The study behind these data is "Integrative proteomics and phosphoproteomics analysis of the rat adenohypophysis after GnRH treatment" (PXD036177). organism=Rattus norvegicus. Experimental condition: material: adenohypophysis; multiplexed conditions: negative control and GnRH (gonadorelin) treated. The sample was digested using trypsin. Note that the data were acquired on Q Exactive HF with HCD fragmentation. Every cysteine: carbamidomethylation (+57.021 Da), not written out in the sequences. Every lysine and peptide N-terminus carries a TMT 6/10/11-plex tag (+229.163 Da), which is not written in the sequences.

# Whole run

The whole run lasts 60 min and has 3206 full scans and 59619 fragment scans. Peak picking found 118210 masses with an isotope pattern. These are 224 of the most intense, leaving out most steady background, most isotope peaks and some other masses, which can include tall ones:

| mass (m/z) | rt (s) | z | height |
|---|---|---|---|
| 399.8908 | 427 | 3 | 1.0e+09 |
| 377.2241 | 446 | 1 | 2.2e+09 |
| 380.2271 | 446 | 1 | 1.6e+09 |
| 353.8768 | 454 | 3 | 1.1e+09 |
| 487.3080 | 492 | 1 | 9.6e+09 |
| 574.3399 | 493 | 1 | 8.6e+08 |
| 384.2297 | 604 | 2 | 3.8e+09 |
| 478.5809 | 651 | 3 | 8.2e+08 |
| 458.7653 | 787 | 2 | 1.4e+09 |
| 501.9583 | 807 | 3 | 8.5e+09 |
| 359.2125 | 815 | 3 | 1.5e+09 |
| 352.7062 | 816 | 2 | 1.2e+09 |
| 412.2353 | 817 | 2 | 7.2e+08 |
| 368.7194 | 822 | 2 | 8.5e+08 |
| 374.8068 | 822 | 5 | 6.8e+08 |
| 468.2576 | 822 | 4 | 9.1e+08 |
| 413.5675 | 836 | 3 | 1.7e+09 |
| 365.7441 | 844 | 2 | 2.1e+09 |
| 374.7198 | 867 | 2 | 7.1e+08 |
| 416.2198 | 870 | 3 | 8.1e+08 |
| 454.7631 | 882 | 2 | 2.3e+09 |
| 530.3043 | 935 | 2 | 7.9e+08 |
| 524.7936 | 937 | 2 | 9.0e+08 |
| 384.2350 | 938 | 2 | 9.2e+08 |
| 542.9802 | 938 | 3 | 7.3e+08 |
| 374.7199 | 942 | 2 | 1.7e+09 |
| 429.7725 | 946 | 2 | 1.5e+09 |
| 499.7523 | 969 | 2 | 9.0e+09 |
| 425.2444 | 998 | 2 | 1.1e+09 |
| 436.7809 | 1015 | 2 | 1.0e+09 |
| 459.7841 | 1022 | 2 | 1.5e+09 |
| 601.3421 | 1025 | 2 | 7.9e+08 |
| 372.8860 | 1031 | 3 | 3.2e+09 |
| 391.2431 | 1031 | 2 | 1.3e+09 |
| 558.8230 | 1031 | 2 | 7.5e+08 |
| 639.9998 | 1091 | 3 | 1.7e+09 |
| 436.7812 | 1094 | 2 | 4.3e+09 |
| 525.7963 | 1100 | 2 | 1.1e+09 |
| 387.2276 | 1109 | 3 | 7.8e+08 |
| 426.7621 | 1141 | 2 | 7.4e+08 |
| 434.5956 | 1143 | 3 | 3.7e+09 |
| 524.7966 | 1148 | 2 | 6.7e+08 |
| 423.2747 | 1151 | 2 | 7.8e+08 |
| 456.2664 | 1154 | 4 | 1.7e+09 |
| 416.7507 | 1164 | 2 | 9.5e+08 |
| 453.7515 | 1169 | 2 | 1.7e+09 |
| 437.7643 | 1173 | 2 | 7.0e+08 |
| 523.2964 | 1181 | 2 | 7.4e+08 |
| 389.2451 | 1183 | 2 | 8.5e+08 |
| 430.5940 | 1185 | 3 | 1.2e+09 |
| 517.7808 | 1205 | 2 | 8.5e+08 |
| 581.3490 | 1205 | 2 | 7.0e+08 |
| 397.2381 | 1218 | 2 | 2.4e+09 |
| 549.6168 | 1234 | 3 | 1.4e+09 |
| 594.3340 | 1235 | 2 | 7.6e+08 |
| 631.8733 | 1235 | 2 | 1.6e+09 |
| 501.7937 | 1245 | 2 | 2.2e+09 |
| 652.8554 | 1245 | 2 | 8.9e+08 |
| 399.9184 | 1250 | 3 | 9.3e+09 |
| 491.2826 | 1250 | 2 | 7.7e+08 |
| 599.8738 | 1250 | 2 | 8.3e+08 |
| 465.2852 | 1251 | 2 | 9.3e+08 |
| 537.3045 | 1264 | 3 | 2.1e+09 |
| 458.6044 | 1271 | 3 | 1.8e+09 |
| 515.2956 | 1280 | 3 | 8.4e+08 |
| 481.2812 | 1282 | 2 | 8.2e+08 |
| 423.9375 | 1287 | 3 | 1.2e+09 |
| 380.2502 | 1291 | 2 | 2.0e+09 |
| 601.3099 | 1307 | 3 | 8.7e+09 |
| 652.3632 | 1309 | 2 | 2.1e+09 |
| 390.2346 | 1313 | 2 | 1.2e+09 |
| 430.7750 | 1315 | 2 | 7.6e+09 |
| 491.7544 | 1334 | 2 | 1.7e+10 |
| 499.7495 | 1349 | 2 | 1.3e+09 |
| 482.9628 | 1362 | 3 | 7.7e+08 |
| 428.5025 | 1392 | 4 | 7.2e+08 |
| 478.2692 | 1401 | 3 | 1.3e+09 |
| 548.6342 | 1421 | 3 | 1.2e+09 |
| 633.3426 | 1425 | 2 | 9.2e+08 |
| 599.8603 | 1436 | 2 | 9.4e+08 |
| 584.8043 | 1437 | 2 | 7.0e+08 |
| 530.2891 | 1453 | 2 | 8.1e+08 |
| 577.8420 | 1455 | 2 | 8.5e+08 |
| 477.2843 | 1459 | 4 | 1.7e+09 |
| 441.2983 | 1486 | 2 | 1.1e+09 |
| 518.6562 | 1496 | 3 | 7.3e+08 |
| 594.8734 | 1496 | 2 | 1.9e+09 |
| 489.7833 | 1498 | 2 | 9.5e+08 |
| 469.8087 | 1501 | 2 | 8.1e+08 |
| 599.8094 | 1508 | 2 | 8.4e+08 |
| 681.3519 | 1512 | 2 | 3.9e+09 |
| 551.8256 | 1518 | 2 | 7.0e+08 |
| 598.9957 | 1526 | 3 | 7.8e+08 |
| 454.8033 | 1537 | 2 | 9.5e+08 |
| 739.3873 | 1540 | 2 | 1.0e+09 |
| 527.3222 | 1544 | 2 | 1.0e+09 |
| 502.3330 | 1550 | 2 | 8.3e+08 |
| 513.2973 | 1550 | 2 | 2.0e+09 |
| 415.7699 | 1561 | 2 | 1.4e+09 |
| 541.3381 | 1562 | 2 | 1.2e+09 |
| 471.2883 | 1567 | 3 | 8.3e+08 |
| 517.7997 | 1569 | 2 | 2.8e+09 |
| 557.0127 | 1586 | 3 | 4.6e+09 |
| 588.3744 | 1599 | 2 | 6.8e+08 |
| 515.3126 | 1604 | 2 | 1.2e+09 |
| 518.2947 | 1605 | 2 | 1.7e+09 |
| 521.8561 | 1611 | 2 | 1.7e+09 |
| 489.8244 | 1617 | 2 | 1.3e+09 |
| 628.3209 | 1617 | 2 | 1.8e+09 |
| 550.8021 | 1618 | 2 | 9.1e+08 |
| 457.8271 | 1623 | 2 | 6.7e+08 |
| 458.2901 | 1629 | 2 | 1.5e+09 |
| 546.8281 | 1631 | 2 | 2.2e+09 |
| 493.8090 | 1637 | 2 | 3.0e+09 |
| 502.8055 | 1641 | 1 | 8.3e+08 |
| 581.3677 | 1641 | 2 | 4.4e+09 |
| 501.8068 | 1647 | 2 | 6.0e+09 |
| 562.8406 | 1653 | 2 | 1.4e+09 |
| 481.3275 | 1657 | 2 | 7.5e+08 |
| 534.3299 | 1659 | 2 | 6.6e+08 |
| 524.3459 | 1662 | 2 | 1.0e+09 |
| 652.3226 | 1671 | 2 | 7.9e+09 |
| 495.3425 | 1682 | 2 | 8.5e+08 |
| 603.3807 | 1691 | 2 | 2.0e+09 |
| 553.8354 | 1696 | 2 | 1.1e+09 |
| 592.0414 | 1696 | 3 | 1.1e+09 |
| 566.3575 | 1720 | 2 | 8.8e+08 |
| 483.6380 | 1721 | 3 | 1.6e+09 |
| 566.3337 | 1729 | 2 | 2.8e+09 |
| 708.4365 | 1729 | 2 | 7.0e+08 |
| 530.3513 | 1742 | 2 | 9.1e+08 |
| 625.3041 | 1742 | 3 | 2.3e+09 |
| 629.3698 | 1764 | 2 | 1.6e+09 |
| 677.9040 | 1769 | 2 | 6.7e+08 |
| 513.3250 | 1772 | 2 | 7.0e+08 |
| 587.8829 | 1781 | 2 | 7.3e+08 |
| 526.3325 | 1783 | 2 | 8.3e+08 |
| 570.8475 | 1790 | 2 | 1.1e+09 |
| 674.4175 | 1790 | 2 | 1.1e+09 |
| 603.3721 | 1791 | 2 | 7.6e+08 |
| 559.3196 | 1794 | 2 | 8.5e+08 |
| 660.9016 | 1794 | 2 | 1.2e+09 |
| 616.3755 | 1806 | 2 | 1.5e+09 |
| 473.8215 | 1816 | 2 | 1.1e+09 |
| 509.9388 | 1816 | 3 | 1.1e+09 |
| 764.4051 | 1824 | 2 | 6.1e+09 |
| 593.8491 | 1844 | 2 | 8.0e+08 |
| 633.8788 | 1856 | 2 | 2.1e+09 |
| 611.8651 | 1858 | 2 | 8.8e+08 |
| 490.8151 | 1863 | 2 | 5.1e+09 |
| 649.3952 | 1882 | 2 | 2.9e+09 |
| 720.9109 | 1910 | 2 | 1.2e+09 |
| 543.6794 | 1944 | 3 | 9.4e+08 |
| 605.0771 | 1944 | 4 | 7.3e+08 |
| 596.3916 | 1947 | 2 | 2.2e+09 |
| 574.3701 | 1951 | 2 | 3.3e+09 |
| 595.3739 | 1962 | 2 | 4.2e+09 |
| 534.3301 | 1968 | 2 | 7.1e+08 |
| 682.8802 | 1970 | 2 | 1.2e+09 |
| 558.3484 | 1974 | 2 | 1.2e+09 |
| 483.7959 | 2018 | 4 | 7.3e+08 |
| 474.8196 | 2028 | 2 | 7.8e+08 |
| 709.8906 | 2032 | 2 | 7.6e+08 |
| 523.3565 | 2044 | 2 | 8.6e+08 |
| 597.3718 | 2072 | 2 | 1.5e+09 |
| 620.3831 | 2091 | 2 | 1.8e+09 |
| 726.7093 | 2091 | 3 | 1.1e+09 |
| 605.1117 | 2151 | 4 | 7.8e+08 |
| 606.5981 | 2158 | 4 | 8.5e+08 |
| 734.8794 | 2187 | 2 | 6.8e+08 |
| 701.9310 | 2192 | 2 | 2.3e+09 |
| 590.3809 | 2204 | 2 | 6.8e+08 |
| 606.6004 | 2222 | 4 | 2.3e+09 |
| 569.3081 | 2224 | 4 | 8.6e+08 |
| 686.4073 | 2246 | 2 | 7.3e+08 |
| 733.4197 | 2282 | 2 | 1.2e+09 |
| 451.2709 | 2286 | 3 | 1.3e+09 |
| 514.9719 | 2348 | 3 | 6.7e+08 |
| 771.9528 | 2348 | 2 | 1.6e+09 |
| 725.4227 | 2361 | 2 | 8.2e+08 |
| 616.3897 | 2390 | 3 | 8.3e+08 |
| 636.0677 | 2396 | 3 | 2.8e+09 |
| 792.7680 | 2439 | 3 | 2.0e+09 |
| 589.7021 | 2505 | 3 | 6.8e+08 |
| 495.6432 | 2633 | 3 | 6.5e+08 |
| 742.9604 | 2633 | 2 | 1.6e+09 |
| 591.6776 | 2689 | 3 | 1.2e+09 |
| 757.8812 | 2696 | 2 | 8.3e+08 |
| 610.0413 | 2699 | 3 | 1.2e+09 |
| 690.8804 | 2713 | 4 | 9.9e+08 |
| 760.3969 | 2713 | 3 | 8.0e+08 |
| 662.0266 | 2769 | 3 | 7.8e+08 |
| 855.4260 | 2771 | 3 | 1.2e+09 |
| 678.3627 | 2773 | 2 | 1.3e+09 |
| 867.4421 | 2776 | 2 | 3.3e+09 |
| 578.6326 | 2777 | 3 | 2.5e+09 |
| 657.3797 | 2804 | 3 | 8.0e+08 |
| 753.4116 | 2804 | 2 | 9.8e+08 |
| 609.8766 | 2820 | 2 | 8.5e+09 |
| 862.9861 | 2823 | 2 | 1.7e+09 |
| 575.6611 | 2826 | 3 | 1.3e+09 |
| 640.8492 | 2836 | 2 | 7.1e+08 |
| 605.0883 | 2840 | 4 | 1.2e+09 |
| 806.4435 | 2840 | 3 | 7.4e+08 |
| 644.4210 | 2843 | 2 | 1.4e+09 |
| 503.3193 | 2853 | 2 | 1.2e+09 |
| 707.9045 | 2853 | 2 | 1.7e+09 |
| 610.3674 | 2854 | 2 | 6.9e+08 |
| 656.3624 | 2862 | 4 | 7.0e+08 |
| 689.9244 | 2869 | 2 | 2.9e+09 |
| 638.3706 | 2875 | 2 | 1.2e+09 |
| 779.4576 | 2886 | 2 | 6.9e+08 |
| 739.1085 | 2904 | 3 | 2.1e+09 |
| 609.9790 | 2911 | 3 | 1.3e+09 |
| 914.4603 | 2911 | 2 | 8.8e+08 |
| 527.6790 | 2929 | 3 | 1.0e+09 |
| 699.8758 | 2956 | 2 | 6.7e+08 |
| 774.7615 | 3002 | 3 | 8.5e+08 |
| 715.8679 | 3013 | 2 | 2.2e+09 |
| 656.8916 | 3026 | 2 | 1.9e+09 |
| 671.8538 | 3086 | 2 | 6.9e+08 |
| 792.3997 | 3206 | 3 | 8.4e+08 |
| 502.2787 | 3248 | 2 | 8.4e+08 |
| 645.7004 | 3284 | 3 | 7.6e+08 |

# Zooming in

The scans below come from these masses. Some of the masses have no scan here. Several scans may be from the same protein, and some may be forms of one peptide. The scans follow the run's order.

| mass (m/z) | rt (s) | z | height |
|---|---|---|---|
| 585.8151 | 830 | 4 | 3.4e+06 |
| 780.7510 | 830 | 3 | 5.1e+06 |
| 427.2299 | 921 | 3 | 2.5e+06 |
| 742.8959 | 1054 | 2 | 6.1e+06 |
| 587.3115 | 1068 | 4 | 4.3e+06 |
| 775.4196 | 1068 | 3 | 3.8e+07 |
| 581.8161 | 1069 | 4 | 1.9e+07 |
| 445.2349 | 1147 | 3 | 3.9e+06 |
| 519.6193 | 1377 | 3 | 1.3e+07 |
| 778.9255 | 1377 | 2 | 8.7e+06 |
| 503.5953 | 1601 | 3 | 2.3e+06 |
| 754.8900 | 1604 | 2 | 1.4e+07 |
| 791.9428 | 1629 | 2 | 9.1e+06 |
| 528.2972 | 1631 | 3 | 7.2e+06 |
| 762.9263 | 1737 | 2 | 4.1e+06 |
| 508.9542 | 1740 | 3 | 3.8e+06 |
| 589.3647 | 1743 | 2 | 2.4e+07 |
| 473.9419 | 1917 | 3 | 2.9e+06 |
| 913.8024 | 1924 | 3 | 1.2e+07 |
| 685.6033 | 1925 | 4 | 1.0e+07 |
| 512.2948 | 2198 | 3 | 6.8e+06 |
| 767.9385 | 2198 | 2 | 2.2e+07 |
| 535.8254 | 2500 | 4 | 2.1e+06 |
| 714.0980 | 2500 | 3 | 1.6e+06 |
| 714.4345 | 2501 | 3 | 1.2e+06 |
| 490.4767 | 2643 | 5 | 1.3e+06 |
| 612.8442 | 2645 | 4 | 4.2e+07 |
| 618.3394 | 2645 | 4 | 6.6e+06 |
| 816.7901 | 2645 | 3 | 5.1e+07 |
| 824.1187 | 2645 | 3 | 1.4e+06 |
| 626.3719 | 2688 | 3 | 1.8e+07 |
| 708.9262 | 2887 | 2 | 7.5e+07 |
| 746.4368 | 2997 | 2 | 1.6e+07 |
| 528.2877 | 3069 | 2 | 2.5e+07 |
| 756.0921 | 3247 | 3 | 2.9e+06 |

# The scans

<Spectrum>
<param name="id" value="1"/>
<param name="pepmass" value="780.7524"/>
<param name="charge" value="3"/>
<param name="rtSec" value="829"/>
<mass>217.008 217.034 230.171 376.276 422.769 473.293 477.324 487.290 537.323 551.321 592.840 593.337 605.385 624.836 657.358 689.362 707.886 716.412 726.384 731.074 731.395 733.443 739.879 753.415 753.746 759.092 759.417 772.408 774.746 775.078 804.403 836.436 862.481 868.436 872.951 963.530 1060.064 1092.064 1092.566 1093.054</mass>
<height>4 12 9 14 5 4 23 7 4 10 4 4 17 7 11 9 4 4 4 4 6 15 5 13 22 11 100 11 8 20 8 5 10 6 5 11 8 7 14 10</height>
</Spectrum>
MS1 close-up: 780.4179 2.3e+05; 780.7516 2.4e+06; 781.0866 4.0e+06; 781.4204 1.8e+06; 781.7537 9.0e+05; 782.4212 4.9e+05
Peak assignments: 376.276: y1 +K, 477.324: y2 +T, 605.385: y3 +Q, 733.443: y4 +Q, 862.481: y5 +E, 963.530: y6 +T, 1092.566: y7 +E, 422.769: b3^2 +KQE, 487.290: b4^2 +E, 551.321: b5^2 +Q, 624.836: b6^2 +M(ox), 689.362: b7^2 +E, 739.879: b8^2 +T, 804.403: b9^2 +E, 868.436: b10^2 +Q, 716.412: y4-NH3, 759.417: parent-CH4SO^3, 774.746: parent-H2O^3, 775.078: parent-NH3^3, 230.171: whole tag
Sequence: KQEEQM(ox)ETEQQTK
Assignment confidence: 99%

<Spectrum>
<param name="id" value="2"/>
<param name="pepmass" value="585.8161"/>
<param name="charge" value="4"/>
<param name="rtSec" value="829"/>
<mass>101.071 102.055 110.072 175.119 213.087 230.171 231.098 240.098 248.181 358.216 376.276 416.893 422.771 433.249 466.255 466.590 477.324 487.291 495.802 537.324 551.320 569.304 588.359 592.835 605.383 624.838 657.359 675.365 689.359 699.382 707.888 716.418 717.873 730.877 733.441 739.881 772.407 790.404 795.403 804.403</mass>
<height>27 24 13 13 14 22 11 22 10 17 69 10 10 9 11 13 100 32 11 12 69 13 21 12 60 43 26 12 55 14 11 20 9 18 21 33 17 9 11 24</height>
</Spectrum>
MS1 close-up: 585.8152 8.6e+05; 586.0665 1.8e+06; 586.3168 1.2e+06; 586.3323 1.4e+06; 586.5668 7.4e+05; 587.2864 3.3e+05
Same neutral mass as scan 1, in a different charge state and at about the same time. The peaks in common include scan 1's b6^2, b7^2, b8^2, b9^2, y1, y2, y3 and y4.
Peak assignments: 376.276: y1 +K, 477.324: y2 +T, 605.383: y3 +Q, 733.441: y4 +Q, 422.771: b3^2 +KQE, 487.291: b4^2 +E, 551.320: b5^2 +Q, 624.838: b6^2 +M(ox), 689.359: b7^2 +E, 739.881: b8^2 +T, 804.403: b9^2 +E, 588.359: y3-NH3, 716.418: y4-NH3, 358.216: y4-H2O^2, 730.877: b8-H2O^2, 795.403: b9-H2O^2, 213.087: int ET-H2O, 231.098: int ET, 101.071: Q immonium, 102.055: E immonium, 230.171: whole tag
Sequence: KQEEQM(ox)ETEQQTK
Assignment confidence: 99%

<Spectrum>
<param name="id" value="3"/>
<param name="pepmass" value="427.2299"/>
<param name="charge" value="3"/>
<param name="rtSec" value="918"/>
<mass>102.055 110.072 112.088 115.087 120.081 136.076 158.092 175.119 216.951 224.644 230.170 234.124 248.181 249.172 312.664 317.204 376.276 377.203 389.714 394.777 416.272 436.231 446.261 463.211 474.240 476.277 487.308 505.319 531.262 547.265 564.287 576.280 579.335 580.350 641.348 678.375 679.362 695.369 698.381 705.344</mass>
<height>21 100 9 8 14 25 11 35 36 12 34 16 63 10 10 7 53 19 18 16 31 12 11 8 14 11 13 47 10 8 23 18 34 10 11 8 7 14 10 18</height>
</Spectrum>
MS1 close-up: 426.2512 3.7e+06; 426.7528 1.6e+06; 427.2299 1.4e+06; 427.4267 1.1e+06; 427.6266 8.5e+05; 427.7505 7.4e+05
Peak assignments: 175.119: y1 +R, 436.231: y3 +NF, 564.287: y4 +Q, 317.204: b1 +S, 416.272: b2 +V, 579.335: b3 +Y, 158.092: y1-NH3, 547.265: y4-NH3, 698.381: b4-H2O, 110.072: H immonium, 112.088: R-NH3 immonium, 120.081: F immonium, 136.076: Y immonium, 230.170: whole tag
Sequence: SVYHQNFR
Assignment confidence: 99%

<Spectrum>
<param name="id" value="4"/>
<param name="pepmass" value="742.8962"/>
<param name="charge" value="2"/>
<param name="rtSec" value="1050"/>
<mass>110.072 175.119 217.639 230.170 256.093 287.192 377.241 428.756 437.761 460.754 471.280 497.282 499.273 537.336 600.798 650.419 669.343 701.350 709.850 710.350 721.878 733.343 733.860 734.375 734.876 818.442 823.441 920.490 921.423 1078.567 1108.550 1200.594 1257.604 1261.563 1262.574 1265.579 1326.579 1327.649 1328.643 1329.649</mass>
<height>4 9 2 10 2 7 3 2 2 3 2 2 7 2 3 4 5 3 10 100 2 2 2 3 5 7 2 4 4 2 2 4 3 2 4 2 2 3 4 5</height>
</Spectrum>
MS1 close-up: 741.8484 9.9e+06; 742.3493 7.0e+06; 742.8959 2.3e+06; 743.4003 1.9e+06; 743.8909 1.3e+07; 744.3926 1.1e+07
Peak assignments: 175.119: y1 +R, 1108.550: y11, 377.241: b1 +F, 734.375: parent-NH3^2, 110.072: H immonium, 230.170: whole tag
Sequence: FVGGAENTAHPR
Assignment confidence: 60%

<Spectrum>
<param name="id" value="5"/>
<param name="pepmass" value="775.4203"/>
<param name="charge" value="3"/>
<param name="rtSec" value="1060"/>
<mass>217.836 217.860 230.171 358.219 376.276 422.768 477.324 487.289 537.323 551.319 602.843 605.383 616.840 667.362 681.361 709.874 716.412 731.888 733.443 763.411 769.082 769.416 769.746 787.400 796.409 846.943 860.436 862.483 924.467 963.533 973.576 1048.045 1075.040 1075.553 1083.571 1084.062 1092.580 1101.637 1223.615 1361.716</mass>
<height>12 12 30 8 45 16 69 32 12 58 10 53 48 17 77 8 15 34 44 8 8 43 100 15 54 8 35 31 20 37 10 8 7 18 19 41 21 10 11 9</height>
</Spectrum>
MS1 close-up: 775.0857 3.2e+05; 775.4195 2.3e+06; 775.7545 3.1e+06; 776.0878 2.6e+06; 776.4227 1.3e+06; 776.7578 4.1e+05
Against scan 2, the neutral mass is about 16.00 Da lighter. The peaks in common include that scan's b3^2, b4^2, b5^2, y1, y2, y3 and y4. Moved by the same mass, divided by the ion's charge: scan 2's b6^2 to 616.840, b7^2 to 681.361, b8^2 to 731.888, b9^2 to 796.409.
Peak assignments: 376.276: y1 +K, 477.324: y2 +T, 605.383: y3 +Q, 733.443: y4 +Q, 862.483: y5 +E, 963.533: y6 +T, 1092.580: y7 +E, 1223.615: y8 +M, 422.768: b3^2 +KQE, 973.576: b4 +E, 487.289: b4^2, 1101.637: b5 +Q, 551.319: b5^2, 616.840: b6^2 +M, 1361.716: b7 +E, 681.361: b7^2, 731.888: b8^2 +T, 796.409: b9^2 +E, 860.436: b10^2 +Q, 924.467: b11^2 +Q, 716.412: y4-NH3, 358.219: y4-H2O^2, 1075.553: y7-NH3, 787.400: b9-H2O^2, 769.416: parent-H2O^3, 769.746: parent-NH3^3, 230.171: whole tag
Sequence: KQEEQMETEQQTK
Assignment confidence: 99%

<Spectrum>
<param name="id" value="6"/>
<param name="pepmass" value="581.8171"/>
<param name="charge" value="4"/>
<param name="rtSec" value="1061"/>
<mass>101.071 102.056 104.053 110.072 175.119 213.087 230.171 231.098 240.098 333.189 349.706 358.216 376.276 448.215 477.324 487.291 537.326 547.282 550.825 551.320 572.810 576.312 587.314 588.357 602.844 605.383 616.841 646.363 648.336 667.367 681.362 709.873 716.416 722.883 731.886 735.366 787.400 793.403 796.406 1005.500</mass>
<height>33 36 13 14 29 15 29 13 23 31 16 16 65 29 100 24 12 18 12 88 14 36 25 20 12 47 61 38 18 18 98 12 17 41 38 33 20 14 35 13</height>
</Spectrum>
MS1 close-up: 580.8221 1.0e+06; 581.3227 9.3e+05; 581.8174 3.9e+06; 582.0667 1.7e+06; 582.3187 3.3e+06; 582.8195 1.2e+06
The same neutral mass as scan 5, at another charge and at about the same time. Recurring here: scan 5's b5^2, b6^2, b7^2, b8^2, b9^2, y1, y2 and y3.
Peak assignments: 376.276: y1 +K, 477.324: y2 +T, 605.383: y3 +Q, 487.291: b4^2, 551.320: b5^2 +Q, 616.841: b6^2 +M, 681.362: b7^2 +E, 731.886: b8^2 +T, 796.406: b9^2 +E, 588.357: y3-NH3, 716.416: y4-NH3, 358.216: y4-H2O^2, 722.883: b8-H2O^2, 787.400: b9-H2O^2, 213.087: int ET-H2O, 231.098: int ET, 101.071: Q immonium, 102.056: E immonium, 104.053: M immonium, 230.171: whole tag
Sequence: KQEEQMETEQQTK
Assignment confidence: 99%

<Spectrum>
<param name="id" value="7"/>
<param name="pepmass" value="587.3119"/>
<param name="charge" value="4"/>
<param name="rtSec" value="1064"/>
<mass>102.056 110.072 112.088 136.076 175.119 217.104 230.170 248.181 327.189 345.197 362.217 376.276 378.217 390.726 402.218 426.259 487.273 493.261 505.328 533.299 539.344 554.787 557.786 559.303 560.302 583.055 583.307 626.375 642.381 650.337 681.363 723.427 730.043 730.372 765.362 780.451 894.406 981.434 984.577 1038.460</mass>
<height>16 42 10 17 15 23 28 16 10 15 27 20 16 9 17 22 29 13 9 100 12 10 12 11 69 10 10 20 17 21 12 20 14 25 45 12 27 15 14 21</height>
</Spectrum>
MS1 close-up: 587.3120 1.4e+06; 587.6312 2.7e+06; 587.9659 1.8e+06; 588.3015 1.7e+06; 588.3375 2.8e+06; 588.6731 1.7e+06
Peak assignments: no assignments
Sequence: unidentified

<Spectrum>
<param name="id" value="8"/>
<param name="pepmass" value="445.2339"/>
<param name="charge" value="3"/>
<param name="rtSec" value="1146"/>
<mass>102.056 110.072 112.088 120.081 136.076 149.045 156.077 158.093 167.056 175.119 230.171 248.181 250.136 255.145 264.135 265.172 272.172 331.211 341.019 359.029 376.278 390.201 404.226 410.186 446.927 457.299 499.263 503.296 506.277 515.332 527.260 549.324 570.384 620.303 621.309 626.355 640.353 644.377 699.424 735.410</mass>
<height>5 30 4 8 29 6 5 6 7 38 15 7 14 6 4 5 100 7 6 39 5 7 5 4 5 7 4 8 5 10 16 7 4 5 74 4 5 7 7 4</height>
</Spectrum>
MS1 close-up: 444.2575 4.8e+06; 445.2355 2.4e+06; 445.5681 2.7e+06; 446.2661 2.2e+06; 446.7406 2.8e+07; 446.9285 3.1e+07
Peak assignments: 175.119: y1 +R, 331.211: y3 +GV, 515.332: y5 +AL, 644.377: y6 +E, 404.226: y7^2 +Y, 390.201: b1 +C, 527.260: b2 +H, 264.135: b2^2, 410.186: b4^2 +YE, 158.093: y1-NH3, 626.355: y6-H2O, 499.263: a2, 102.056: E immonium, 110.072: H immonium, 112.088: R-NH3 immonium, 136.076: Y immonium, 230.171: whole tag
Sequence: CHYEALGVR
Assignment confidence: 99%

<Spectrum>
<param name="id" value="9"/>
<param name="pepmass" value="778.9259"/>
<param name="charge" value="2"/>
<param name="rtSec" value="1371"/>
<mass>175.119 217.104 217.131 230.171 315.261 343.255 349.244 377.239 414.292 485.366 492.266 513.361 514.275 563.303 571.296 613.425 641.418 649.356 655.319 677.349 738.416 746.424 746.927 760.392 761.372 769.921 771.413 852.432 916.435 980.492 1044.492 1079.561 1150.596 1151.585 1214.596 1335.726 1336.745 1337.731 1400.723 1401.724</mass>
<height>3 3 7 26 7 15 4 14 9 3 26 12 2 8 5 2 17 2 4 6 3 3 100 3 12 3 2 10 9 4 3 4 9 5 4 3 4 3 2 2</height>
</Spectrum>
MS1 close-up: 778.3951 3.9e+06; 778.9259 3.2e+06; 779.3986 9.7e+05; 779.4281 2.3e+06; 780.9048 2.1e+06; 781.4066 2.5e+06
Peak assignments: 175.119: y1 +R, 514.275: y5, 916.435: y9, 1044.492: y10 +Q, 1214.596: y12 +AV, 343.255: b1 +I, 414.292: b2 +A, 513.361: b3 +V, 641.418: b4 +Q, 852.432: y9-CH4SO, 980.492: y10-CH4SO, 1079.561: y11-CH4SO, 1150.596: y12-CH4SO, 315.261: a1, 485.366: a3, 613.425: a4, 746.927: parent-CH4SO^2, 769.921: parent-H2O^2, 230.171: whole tag
Sequence: IAVQPGTM(ox)GPQGR
Assignment confidence: 99%

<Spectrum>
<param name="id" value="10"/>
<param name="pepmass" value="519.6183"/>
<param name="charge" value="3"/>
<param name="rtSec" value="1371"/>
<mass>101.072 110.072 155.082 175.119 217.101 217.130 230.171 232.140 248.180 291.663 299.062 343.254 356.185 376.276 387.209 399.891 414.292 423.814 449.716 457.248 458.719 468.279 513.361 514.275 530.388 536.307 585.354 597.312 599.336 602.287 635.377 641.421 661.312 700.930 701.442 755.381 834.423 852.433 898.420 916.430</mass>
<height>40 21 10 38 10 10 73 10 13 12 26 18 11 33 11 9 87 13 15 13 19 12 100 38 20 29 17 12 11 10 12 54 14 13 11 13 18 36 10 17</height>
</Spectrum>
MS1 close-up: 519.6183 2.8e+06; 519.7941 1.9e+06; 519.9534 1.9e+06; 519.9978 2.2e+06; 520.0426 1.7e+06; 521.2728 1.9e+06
Same neutral mass as scan 9, at another charge and at about the same time. Recurring here: that scan's b1, b2, b3, b4, y1, y5 and y9.
Peak assignments: 175.119: y1 +R, 232.140: y2 +G, 457.248: y4 +PQ, 514.275: y5 +G, 661.312: y6 +M(ox), 916.430: y9 +PGT, 458.719: y9^2, 343.254: b1 +I, 414.292: b2 +A, 513.361: b3 +V, 641.421: b4 +Q, 597.312: y6-CH4SO, 755.381: y8-CH4SO, 852.433: y9-CH4SO, 898.420: y9-H2O, 449.716: y9-H2O^2, 155.082: int PG, 101.072: Q immonium, 230.171: whole tag
Sequence: IAVQPGTM(ox)GPQGR
Assignment confidence: 99%

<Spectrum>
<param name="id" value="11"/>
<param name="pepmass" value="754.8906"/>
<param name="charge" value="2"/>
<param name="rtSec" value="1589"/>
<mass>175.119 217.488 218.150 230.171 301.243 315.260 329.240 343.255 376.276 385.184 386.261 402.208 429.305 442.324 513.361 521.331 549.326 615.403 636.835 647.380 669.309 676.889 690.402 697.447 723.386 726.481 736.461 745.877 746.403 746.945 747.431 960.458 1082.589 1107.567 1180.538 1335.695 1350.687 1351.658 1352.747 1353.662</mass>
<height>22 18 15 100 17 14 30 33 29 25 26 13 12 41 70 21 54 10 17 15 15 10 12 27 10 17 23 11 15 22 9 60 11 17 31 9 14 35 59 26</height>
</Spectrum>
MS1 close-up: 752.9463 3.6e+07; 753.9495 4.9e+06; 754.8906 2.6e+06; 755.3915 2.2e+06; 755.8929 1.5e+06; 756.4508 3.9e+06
Peak assignments: 175.119: y1 +R, 402.208: y4 +P(ox)GG, 960.458: y10, 1180.538: y12 +GY, 329.240: b1 +V, 386.261: b2 +G, 549.326: b3 +Y, 1107.567: b9, 385.184: y4-NH3, 301.243: a1, 521.331: a3, 745.877: parent-H2O^2, 230.171: whole tag
Sequence: VGYP(ox)GPSGFP(ox)GGR
Assignment confidence: 35%

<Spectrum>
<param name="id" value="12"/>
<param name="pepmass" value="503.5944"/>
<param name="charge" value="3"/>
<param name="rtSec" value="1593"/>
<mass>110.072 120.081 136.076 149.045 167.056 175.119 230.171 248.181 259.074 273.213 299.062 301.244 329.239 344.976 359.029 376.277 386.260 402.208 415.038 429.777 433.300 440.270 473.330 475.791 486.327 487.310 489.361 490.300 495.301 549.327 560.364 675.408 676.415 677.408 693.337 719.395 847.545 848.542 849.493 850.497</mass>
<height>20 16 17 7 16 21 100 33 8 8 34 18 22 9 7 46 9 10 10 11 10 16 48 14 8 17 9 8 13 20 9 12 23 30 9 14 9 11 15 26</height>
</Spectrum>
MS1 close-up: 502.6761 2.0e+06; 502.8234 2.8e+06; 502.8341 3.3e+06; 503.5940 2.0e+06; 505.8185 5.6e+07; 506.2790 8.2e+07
Peak assignments: 175.119: y1 +R, 402.208: y4 +P(ox)GG, 693.337: y7 +SGF, 329.239: b1 +V, 386.260: b2 +G, 549.327: b3 +Y, 719.395: b5 +P(ox)G, 301.244: a1, 120.081: F immonium, 136.076: Y immonium, 230.171: whole tag
Sequence: VGYP(ox)GPSGFP(ox)GGR
Assignment confidence: 65%

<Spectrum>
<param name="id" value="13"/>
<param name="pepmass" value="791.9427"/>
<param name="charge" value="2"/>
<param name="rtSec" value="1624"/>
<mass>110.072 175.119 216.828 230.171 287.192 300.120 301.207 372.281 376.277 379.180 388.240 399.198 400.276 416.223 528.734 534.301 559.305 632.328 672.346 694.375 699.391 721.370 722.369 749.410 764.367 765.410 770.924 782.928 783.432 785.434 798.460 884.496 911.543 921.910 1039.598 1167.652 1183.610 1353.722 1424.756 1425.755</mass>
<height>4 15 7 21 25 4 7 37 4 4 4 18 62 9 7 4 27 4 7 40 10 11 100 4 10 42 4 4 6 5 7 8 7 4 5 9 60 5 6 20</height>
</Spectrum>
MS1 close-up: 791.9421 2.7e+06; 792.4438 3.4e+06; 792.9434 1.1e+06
Peak assignments: 175.119: y1 +R, 416.223: y4 +P(ox)GA, 672.346: y7 +GAQ, 785.434: y8 +L, 884.496: y9 +V, 1183.610: y12 +P(ox)GE, 287.192: b1 +G, 400.276: b2 +I, 699.391: b5 +P(ox)GE, 798.460: b6 +V, 911.543: b7 +L, 1039.598: b9 +GA, 1167.652: b10 +Q, 399.198: y4-NH3, 372.281: a2, 782.928: parent-H2O^2, 783.432: parent-NH3^2, 300.120: int P(ox)GE, 230.171: whole tag
Sequence: GIP(ox)GEVLGAQP(ox)GAR
Assignment confidence: 70%

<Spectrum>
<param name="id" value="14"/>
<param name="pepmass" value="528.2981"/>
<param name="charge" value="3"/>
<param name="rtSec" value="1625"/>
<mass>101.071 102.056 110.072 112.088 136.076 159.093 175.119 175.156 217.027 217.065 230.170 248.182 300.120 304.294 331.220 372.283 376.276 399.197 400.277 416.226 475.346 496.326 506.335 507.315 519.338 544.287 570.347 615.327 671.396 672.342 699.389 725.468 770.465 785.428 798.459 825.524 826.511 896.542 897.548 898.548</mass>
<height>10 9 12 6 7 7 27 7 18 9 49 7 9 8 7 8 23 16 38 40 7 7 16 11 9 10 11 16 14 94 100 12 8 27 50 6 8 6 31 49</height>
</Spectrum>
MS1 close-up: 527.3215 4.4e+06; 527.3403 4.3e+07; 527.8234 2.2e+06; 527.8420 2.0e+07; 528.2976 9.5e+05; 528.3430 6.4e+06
Peak assignments: 175.119: y1 +R, 416.226: y4 +P(ox)GA, 544.287: y5 +Q, 615.327: y6 +A, 672.342: y7 +G, 785.428: y8 +L, 400.277: b2 +GI, 570.347: b4 +P(ox)G, 699.389: b5 +E, 798.459: b6 +V, 399.197: y4-NH3, 372.283: a2, 671.396: a5, 770.465: a6, 300.120: int P(ox)GE, 101.071: Q immonium, 102.056: E immonium, 112.088: R-NH3 immonium, 230.170: whole tag
Sequence: GIP(ox)GEVLGAQP(ox)GAR
Assignment confidence: 75%

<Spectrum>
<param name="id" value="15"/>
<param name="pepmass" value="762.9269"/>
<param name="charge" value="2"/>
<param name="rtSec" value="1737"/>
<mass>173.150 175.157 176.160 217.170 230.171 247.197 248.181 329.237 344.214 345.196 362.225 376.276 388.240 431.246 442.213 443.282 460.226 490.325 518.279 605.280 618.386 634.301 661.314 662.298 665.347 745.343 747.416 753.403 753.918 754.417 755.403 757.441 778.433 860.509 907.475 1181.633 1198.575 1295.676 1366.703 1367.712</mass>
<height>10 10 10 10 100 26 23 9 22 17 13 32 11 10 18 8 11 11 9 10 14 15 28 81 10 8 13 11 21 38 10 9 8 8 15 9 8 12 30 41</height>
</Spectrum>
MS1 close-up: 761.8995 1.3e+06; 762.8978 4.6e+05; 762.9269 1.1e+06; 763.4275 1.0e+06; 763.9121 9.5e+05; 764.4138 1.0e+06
Peak assignments: 376.276: y1 +K, 490.325: y2 +N, 747.416: y4 +EQ, 860.509: y5 +L, 1181.633: y8 +SSF, 344.214: b1 +N, 431.246: b2 +S, 518.279: b3 +S, 665.347: b4 +F, 778.433: b5 +L, 907.475: b6 +E, 753.918: parent-H2O^2, 754.417: parent-NH3^2, 230.171: whole tag
Sequence: NSSFLEQNK
Assignment confidence: 99%

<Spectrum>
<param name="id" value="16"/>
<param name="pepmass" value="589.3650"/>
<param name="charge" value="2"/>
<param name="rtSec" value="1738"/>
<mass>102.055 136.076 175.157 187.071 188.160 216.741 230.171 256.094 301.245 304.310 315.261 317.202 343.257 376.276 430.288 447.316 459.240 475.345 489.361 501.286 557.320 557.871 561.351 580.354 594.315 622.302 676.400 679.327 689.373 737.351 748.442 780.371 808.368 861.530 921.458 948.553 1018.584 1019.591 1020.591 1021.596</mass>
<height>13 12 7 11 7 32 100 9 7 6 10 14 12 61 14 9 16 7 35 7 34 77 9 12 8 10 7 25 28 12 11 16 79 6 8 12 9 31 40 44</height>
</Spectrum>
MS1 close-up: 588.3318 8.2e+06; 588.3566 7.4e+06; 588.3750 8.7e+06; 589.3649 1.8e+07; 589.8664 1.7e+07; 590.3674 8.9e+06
Peak assignments: 376.276: y1 +K, 489.361: y2 +L, 748.442: y5 +GSD, 861.530: y6 +L, 317.202: b1 +S, 430.288: b2 +L, 689.373: b5 +GSD, 580.354: parent-H2O^2, 230.171: whole tag
Sequence: SLGSDLK
Assignment confidence: 60%
Other contenders: SIGSDLK - 15%; SLGSDIK - 15%
Leucine and isoleucine cannot be told apart here.

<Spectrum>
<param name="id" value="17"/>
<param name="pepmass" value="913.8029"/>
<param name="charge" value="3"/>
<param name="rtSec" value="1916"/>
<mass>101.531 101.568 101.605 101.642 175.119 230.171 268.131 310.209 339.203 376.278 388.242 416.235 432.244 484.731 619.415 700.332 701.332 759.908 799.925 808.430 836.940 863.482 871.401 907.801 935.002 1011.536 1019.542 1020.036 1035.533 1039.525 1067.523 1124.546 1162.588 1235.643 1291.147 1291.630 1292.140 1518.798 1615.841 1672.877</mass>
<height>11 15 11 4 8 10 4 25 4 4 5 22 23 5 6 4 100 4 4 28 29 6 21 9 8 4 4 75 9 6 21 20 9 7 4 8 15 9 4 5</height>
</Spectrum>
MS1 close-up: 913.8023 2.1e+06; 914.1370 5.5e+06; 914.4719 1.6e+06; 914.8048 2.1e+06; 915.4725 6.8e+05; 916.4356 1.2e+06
Peak assignments: 175.119: y1 +R, 619.415: y3 +SK, 310.209: y3^2, 863.482: y5 +ED, 432.244: y5^2, 1035.533: y7 +GD, 1235.643: y9 +SI, 1518.798: y12 +P(ox)GL, 759.908: y12^2, 1615.841: y13 +P, 808.430: y13^2, 1672.877: y14 +G, 836.940: y14^2, 935.002: y16^2 +PV, 1020.036: y18^2 +P(ox)G, 1162.588: y21^2 +P(ox)GD, 416.235: b2 +GE, 701.332: b5 +P(ox)GD, 871.401: b7 +P(ox)G, 1067.523: b9 +PV, 1124.546: b10 +G, 799.925: y13-NH3^2, 388.242: a2, 1039.525: a9, 907.801: parent-H2O^3, 268.131: int P(ox)GP, 230.171: whole tag
Sequence: GEP(ox)GDP(ox)GPVGPP(ox)GLSIGDEDSKR
Assignment confidence: 70%

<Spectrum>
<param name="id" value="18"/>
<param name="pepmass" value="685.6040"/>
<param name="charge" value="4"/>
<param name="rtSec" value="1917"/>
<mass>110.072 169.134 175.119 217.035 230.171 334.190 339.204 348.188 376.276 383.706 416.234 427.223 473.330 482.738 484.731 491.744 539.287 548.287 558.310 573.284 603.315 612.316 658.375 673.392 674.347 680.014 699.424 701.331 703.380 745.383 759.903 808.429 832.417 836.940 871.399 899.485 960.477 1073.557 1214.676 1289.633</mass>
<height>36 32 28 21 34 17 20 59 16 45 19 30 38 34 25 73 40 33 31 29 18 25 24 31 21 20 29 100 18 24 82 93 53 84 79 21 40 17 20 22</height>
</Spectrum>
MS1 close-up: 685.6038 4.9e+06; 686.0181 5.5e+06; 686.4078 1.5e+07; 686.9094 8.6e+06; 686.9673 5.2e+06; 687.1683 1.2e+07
Peak assignments: 175.119: y1 +R, 703.380: y11^2, 759.903: y12^2 +P(ox), 808.429: y13^2 +P, 539.287: y13^3, 836.940: y14^2 +G, 416.234: b2 +GE, 701.331: b5 +P(ox)GD, 871.399: b7 +P(ox)G, 230.171: whole tag
Sequence: GEP(ox)GDP(ox)GPVGPP(ox)GLSIGDEDSKR
Assignment confidence: 40%

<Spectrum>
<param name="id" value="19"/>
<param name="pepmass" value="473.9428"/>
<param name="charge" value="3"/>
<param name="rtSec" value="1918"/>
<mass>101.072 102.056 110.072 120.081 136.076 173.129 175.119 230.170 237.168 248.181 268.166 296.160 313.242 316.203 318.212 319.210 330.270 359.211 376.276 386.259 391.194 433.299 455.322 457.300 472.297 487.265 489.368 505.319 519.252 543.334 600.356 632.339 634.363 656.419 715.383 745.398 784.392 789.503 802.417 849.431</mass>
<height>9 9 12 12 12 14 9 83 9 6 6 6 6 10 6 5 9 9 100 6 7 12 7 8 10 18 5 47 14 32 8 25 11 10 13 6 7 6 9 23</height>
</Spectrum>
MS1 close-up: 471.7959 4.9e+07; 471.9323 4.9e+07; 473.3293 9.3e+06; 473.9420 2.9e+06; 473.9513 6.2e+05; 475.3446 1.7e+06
Peak assignments: 376.276: y1 +K, 505.319: y2 +E, 359.211: b1 +E, 600.356: b3 +QL, 715.383: b4 +D, 802.417: b5 +S, 101.072: Q immonium, 102.056: E immonium, 230.170: whole tag
Sequence: EQLDSLEK
Assignment confidence: 99%

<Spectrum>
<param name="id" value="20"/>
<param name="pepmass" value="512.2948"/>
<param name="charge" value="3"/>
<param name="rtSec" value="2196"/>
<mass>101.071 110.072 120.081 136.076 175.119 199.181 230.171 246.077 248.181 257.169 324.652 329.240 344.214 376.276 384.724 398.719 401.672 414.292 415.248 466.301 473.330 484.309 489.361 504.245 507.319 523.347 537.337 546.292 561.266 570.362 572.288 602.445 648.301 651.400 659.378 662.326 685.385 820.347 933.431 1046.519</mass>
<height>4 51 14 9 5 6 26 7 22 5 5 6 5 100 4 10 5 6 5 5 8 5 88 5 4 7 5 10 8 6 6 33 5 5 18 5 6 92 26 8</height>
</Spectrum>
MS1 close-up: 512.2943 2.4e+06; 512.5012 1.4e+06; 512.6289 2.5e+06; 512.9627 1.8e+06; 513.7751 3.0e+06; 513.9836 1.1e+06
Peak assignments: 376.276: y1 +K, 489.361: y2 +L, 602.445: y3 +L, 344.214: b1 +N, 504.245: b2 +C, 561.266: b3 +G, 648.301: b4 +S, 820.347: b6 +GD, 933.431: b7 +I, 1046.519: b8 +L, 507.319: y8-H2O^2, 230.171: whole tag
Sequence: NCGSGDILLK
Assignment confidence: 99%

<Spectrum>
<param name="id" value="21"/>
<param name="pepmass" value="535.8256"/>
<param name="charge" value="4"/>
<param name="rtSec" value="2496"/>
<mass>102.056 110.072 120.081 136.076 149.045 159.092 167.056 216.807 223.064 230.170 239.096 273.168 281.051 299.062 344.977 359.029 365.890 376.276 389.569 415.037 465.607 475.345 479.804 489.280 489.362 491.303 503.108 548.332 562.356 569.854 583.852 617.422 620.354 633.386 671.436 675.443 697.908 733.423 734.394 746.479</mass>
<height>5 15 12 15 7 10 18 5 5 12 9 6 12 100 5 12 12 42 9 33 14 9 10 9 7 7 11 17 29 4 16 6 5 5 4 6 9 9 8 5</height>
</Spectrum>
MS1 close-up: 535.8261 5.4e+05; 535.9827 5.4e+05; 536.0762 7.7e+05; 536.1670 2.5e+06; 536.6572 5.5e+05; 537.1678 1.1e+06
Peak assignments: 376.276: y1 +K, 562.356: y2 +W, 675.443: y3 +L, 746.479: y4 +A, 479.804: b4^2, 548.332: b5^2 +H, 365.890: b5^3, 583.852: b6^2 +A, 389.569: b6^3, 633.386: b7^2 +V, 697.908: b8^2 +E, 465.607: b8^3, 733.423: b9^2 +A, 273.168: y2-NH3^2, 102.056: E immonium, 110.072: H immonium, 159.092: W immonium, 230.170: whole tag
Sequence: KLEEHAVEALWK
Assignment confidence: 99%

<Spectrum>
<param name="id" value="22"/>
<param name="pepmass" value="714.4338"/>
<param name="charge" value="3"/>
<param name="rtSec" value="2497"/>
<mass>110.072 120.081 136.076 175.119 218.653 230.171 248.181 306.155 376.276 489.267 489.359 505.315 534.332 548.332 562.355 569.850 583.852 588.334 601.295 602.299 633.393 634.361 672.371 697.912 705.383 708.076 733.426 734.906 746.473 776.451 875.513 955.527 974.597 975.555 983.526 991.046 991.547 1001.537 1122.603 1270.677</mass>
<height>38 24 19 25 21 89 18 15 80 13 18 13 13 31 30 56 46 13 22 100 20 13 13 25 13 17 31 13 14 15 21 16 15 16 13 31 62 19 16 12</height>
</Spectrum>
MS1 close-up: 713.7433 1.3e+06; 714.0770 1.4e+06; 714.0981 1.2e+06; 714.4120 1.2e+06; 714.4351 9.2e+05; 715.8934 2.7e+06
Peak assignments: 376.276: y1 +K, 562.355: y2 +W, 746.473: y4 +AL, 875.513: y5 +E, 974.597: y6 +V, 548.332: b5^2, 583.852: b6^2 +A, 633.393: b7^2 +V, 697.912: b8^2 +E, 733.426: b9^2 +A, 110.072: H immonium, 230.171: whole tag
Sequence: KLEEHAVEALWK at M+1
Assignment confidence: 99%

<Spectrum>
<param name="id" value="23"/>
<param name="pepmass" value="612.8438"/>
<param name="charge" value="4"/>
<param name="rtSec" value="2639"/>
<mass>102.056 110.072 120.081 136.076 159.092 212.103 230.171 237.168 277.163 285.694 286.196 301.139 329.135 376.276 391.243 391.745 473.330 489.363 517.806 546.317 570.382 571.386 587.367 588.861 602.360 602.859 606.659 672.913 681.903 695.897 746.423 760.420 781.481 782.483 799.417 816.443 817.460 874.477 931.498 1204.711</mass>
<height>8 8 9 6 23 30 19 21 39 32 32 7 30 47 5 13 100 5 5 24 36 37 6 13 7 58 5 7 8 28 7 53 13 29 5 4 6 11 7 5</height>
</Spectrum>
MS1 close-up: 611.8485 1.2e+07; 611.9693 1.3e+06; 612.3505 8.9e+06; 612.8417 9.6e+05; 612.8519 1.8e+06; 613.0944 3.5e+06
Peak assignments: 376.276: y1 +K, 473.330: y2 +P, 237.168: y2^2, 587.367: y3 +N, 816.443: y5 +DN, 517.806: b5^2, 546.317: b6^2 +G, 1204.711: b7 +L, 602.859: b7^2, 695.897: b8^2 +W, 760.420: b9^2 +E, 874.477: b11^2 +ID, 931.498: b12^2 +N, 799.417: y5-NH3, 212.103: int NP, 102.056: E immonium, 120.081: F immonium, 159.092: W immonium, 230.171: whole tag
Sequence: KGFNEGLWEIDNNPK
Assignment confidence: 99%

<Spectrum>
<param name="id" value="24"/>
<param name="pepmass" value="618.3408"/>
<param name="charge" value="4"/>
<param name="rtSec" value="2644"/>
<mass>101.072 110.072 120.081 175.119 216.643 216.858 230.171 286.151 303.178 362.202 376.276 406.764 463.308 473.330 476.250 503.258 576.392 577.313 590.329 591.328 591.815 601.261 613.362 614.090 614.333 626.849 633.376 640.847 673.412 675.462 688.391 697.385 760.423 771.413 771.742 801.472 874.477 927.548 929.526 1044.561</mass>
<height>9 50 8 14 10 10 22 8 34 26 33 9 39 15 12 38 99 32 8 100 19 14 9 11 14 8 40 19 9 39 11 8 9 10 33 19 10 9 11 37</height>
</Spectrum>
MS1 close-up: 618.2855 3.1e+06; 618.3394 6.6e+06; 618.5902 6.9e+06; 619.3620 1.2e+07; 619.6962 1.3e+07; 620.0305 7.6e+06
Peak assignments: no assignments
Sequence: unassigned

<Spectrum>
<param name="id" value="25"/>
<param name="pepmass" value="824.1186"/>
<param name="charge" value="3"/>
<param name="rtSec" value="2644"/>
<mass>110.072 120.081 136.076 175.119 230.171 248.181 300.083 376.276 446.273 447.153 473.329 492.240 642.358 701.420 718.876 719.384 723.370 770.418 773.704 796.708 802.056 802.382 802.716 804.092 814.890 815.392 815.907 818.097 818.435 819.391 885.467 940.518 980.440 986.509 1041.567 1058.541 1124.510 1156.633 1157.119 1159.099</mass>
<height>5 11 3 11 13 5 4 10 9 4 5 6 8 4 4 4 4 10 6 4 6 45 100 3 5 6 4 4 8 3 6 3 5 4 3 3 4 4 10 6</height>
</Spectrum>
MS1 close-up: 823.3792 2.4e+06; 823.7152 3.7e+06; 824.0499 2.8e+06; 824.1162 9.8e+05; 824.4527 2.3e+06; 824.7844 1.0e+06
Peak assignments: 376.276: y1 +K, 473.329: y2 +P, 701.420: y4 +NN, 718.876: y10^2, 885.467: b11^2, 818.435: parent-NH3^3, 120.081: F immonium, 230.171: whole tag, 719.384: y10^2 M+1
Sequence: KGFNEGLWEIDNNPK plus a sodium ion in place of a proton (+21.982 Da), site not determined
Assignment confidence: 40%

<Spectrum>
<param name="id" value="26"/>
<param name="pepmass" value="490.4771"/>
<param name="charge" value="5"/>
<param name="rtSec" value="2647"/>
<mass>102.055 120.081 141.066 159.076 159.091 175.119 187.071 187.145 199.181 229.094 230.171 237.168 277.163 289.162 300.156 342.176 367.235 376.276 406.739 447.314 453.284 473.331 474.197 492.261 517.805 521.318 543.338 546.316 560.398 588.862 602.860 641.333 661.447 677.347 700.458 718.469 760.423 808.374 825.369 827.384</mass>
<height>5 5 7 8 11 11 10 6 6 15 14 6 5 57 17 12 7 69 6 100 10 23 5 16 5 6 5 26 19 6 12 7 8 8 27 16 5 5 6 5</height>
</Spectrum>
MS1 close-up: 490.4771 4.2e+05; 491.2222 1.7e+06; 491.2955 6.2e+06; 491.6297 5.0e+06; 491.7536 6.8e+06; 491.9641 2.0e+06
The same neutral mass as scan 23, in a different charge state and at about the same time. Recurring here: that scan's b5^2, b6^2, b7^2, b9^2, y1, y2 and y2^2.
Peak assignments: 376.276: y1 +K, 473.331: y2 +P, 237.168: y2^2, 453.284: b4^2, 517.805: b5^2 +E, 546.316: b6^2 +G, 602.860: b7^2 +L, 760.423: b9^2 +WE, 300.156: int EGL, 102.055: E immonium, 120.081: F immonium, 159.091: W immonium, 230.171: whole tag
Sequence: KGFNEGLWEIDNNPK
Assignment confidence: 99%

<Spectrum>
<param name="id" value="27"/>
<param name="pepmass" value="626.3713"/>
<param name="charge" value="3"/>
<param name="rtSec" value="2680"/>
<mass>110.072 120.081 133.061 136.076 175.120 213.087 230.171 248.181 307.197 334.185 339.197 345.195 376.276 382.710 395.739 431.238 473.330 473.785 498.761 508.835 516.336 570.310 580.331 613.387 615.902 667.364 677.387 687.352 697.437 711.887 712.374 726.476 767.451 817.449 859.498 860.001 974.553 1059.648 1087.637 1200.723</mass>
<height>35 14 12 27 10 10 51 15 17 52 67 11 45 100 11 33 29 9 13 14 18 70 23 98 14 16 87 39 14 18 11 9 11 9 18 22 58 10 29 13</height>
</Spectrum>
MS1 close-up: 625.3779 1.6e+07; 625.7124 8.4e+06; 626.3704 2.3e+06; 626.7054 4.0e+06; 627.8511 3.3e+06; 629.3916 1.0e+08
Peak assignments: 376.276: y1 +K, 580.331: y3 +GM(ox), 677.387: y4 +P, 339.197: y4^2, 395.739: y5^2 +L, 570.310: b4, 667.364: b5 +P, 974.553: b8 +PPL, 1087.637: b9 +I, 1200.723: b10 +L, 516.336: y3-CH4SO, 613.387: y4-CH4SO, 307.197: y4-CH4SO^2, 726.476: y5-CH4SO, 1059.648: a9, 230.171: whole tag
Sequence: GP(ox)P(ox)GPPPLILPGM(ox)K
Assignment confidence: 65%
Other contenders: GP(ox)P(ox)GPPPLILP(ox)GMK - 5%
Positional isomers that this scan does not fully resolve.

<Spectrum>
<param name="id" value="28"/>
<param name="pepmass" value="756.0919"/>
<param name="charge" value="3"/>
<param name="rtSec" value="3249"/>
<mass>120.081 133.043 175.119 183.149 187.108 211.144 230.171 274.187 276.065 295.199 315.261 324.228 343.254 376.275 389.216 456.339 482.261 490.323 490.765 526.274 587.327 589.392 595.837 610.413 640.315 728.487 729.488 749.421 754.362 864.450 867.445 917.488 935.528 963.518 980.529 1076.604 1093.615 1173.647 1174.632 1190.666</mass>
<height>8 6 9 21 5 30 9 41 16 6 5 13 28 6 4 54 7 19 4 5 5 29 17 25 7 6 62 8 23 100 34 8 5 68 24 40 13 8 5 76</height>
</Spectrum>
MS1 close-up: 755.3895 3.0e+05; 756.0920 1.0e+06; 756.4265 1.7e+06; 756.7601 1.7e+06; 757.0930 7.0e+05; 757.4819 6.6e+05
Peak assignments: 175.119: y1 +R, 274.187: y2 +V, 389.216: y3 +D, 526.274: y4 +H, 640.315: y5 +N, 754.362: y6 +N, 867.445: y7 +I, 980.529: y8 +I, 490.765: y8^2, 1093.615: y9 +L, 1190.666: y10 +P, 595.837: y10^2, 343.254: b1 +L, 490.323: b2 +F, 589.392: b3 +V, 749.421: b4 +C, 864.450: b5 +D, 963.518: b6 +V, 1076.604: b7 +L, 1173.647: b8 +P, 587.327: y10-NH3^2, 315.261: a1, 935.528: a6, 183.149: int LP-CO, 211.144: int LP, 276.065: int CD, 324.228: int LPL, 120.081: F immonium, 133.043: C(cam) immonium, 230.171: whole tag
Sequence: LFVCDVLPLIINNHDVR
Assignment confidence: 99%

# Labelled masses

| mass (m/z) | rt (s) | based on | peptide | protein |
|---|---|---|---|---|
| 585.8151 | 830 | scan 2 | KQEEQM(ox)ETEQQTK | Psip1 |
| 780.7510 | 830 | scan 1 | KQEEQM(ox)ETEQQTK | Psip1 |
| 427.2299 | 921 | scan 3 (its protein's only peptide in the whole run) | SVYHQNFR | Sgsh (rests on one peptide) |
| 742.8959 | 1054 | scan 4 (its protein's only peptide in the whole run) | FVGGAENTAHPR (uncertain) | Igfbp5, if the peptide is right (rests on one peptide) |
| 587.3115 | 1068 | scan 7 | unassigned | - |
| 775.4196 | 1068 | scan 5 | KQEEQMETEQQTK | Psip1 |
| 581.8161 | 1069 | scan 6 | KQEEQMETEQQTK | Psip1 |
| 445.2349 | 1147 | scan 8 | CHYEALGVR | Dnajc21 |
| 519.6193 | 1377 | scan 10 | IAVQPGTM(ox)GPQGR | Col4a2 |
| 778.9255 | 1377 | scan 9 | IAVQPGTM(ox)GPQGR | Col4a2 |
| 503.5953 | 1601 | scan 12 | VGYP(ox)GPSGFP(ox)GGR (uncertain) | Col4a2, if the peptide is right |
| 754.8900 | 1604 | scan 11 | VGYP(ox)GPSGFP(ox)GGR (only a guess) | Col4a2, if the peptide is right |
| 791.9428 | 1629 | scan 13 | GIP(ox)GEVLGAQP(ox)GAR (uncertain) | Col4a2, if the peptide is right |
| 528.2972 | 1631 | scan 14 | GIP(ox)GEVLGAQP(ox)GAR (uncertain) | Col4a2, if the peptide is right |
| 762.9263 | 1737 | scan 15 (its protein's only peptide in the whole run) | NSSFLEQNK | Map4 (rests on one peptide) |
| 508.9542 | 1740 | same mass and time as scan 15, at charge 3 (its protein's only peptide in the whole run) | NSSFLEQNK | Map4 (rests on one peptide) |
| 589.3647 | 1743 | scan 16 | SLGSDLK (I or L uncertain) | C10h17orf75 |
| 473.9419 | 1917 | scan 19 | EQLDSLEK | Ccdc51 |
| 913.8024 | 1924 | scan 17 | GEP(ox)GDP(ox)GPVGPP(ox)GLSIGDEDSKR (uncertain) | Col4a2, if the peptide is right |
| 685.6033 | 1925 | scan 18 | GEP(ox)GDP(ox)GPVGPP(ox)GLSIGDEDSKR (only a guess) | Col4a2, if the peptide is right |
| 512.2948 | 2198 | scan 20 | NCGSGDILLK | C10h17orf75 |
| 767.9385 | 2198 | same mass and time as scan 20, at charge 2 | NCGSGDILLK | C10h17orf75 |
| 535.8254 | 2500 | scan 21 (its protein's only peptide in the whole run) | KLEEHAVEALWK | Tsc2 (rests on one peptide) |
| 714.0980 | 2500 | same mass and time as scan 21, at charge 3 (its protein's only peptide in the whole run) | KLEEHAVEALWK | Tsc2 (rests on one peptide) |
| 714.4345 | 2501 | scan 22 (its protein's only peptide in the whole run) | KLEEHAVEALWK at M+1 | Tsc2 (rests on one peptide) |
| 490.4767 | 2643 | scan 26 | KGFNEGLWEIDNNPK | Psip1 |
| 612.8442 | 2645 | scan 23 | KGFNEGLWEIDNNPK | Psip1 |
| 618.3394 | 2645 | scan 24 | unassigned | - |
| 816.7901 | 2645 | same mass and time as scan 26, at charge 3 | KGFNEGLWEIDNNPK | Psip1 |
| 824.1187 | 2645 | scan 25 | KGFNEGLWEIDNNPK with a sodium ion in place of a proton (+21.982 Da) (unlocalised) (only a guess) | Psip1, if the peptide is right |
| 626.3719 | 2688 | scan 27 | GP(ox)P(ox)GPPPLILPGM(ox)K (uncertain) | Col4a2, if the peptide is right |
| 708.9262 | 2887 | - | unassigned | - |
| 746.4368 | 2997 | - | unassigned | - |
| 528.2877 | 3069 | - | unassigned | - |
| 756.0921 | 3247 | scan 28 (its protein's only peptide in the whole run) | LFVCDVLPLIINNHDVR | Ints10 (rests on one peptide) |

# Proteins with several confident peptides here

- Scans 1, 2, 5, 6, 23 and 26: 2 peptides of PC4 and SFRS1-interacting protein (Psip1, Q812D1). These scans cover residues 75-89 and 315-327 of its 528 residues. Scan 25 may belong here too.
- Scans 16 and 20: 2 peptides of Similar to human chromosome 17 open reading frame 75 (C10h17orf75, D3ZEJ9). These scans cover residues 297-303 and 467-476 of its 504 residues.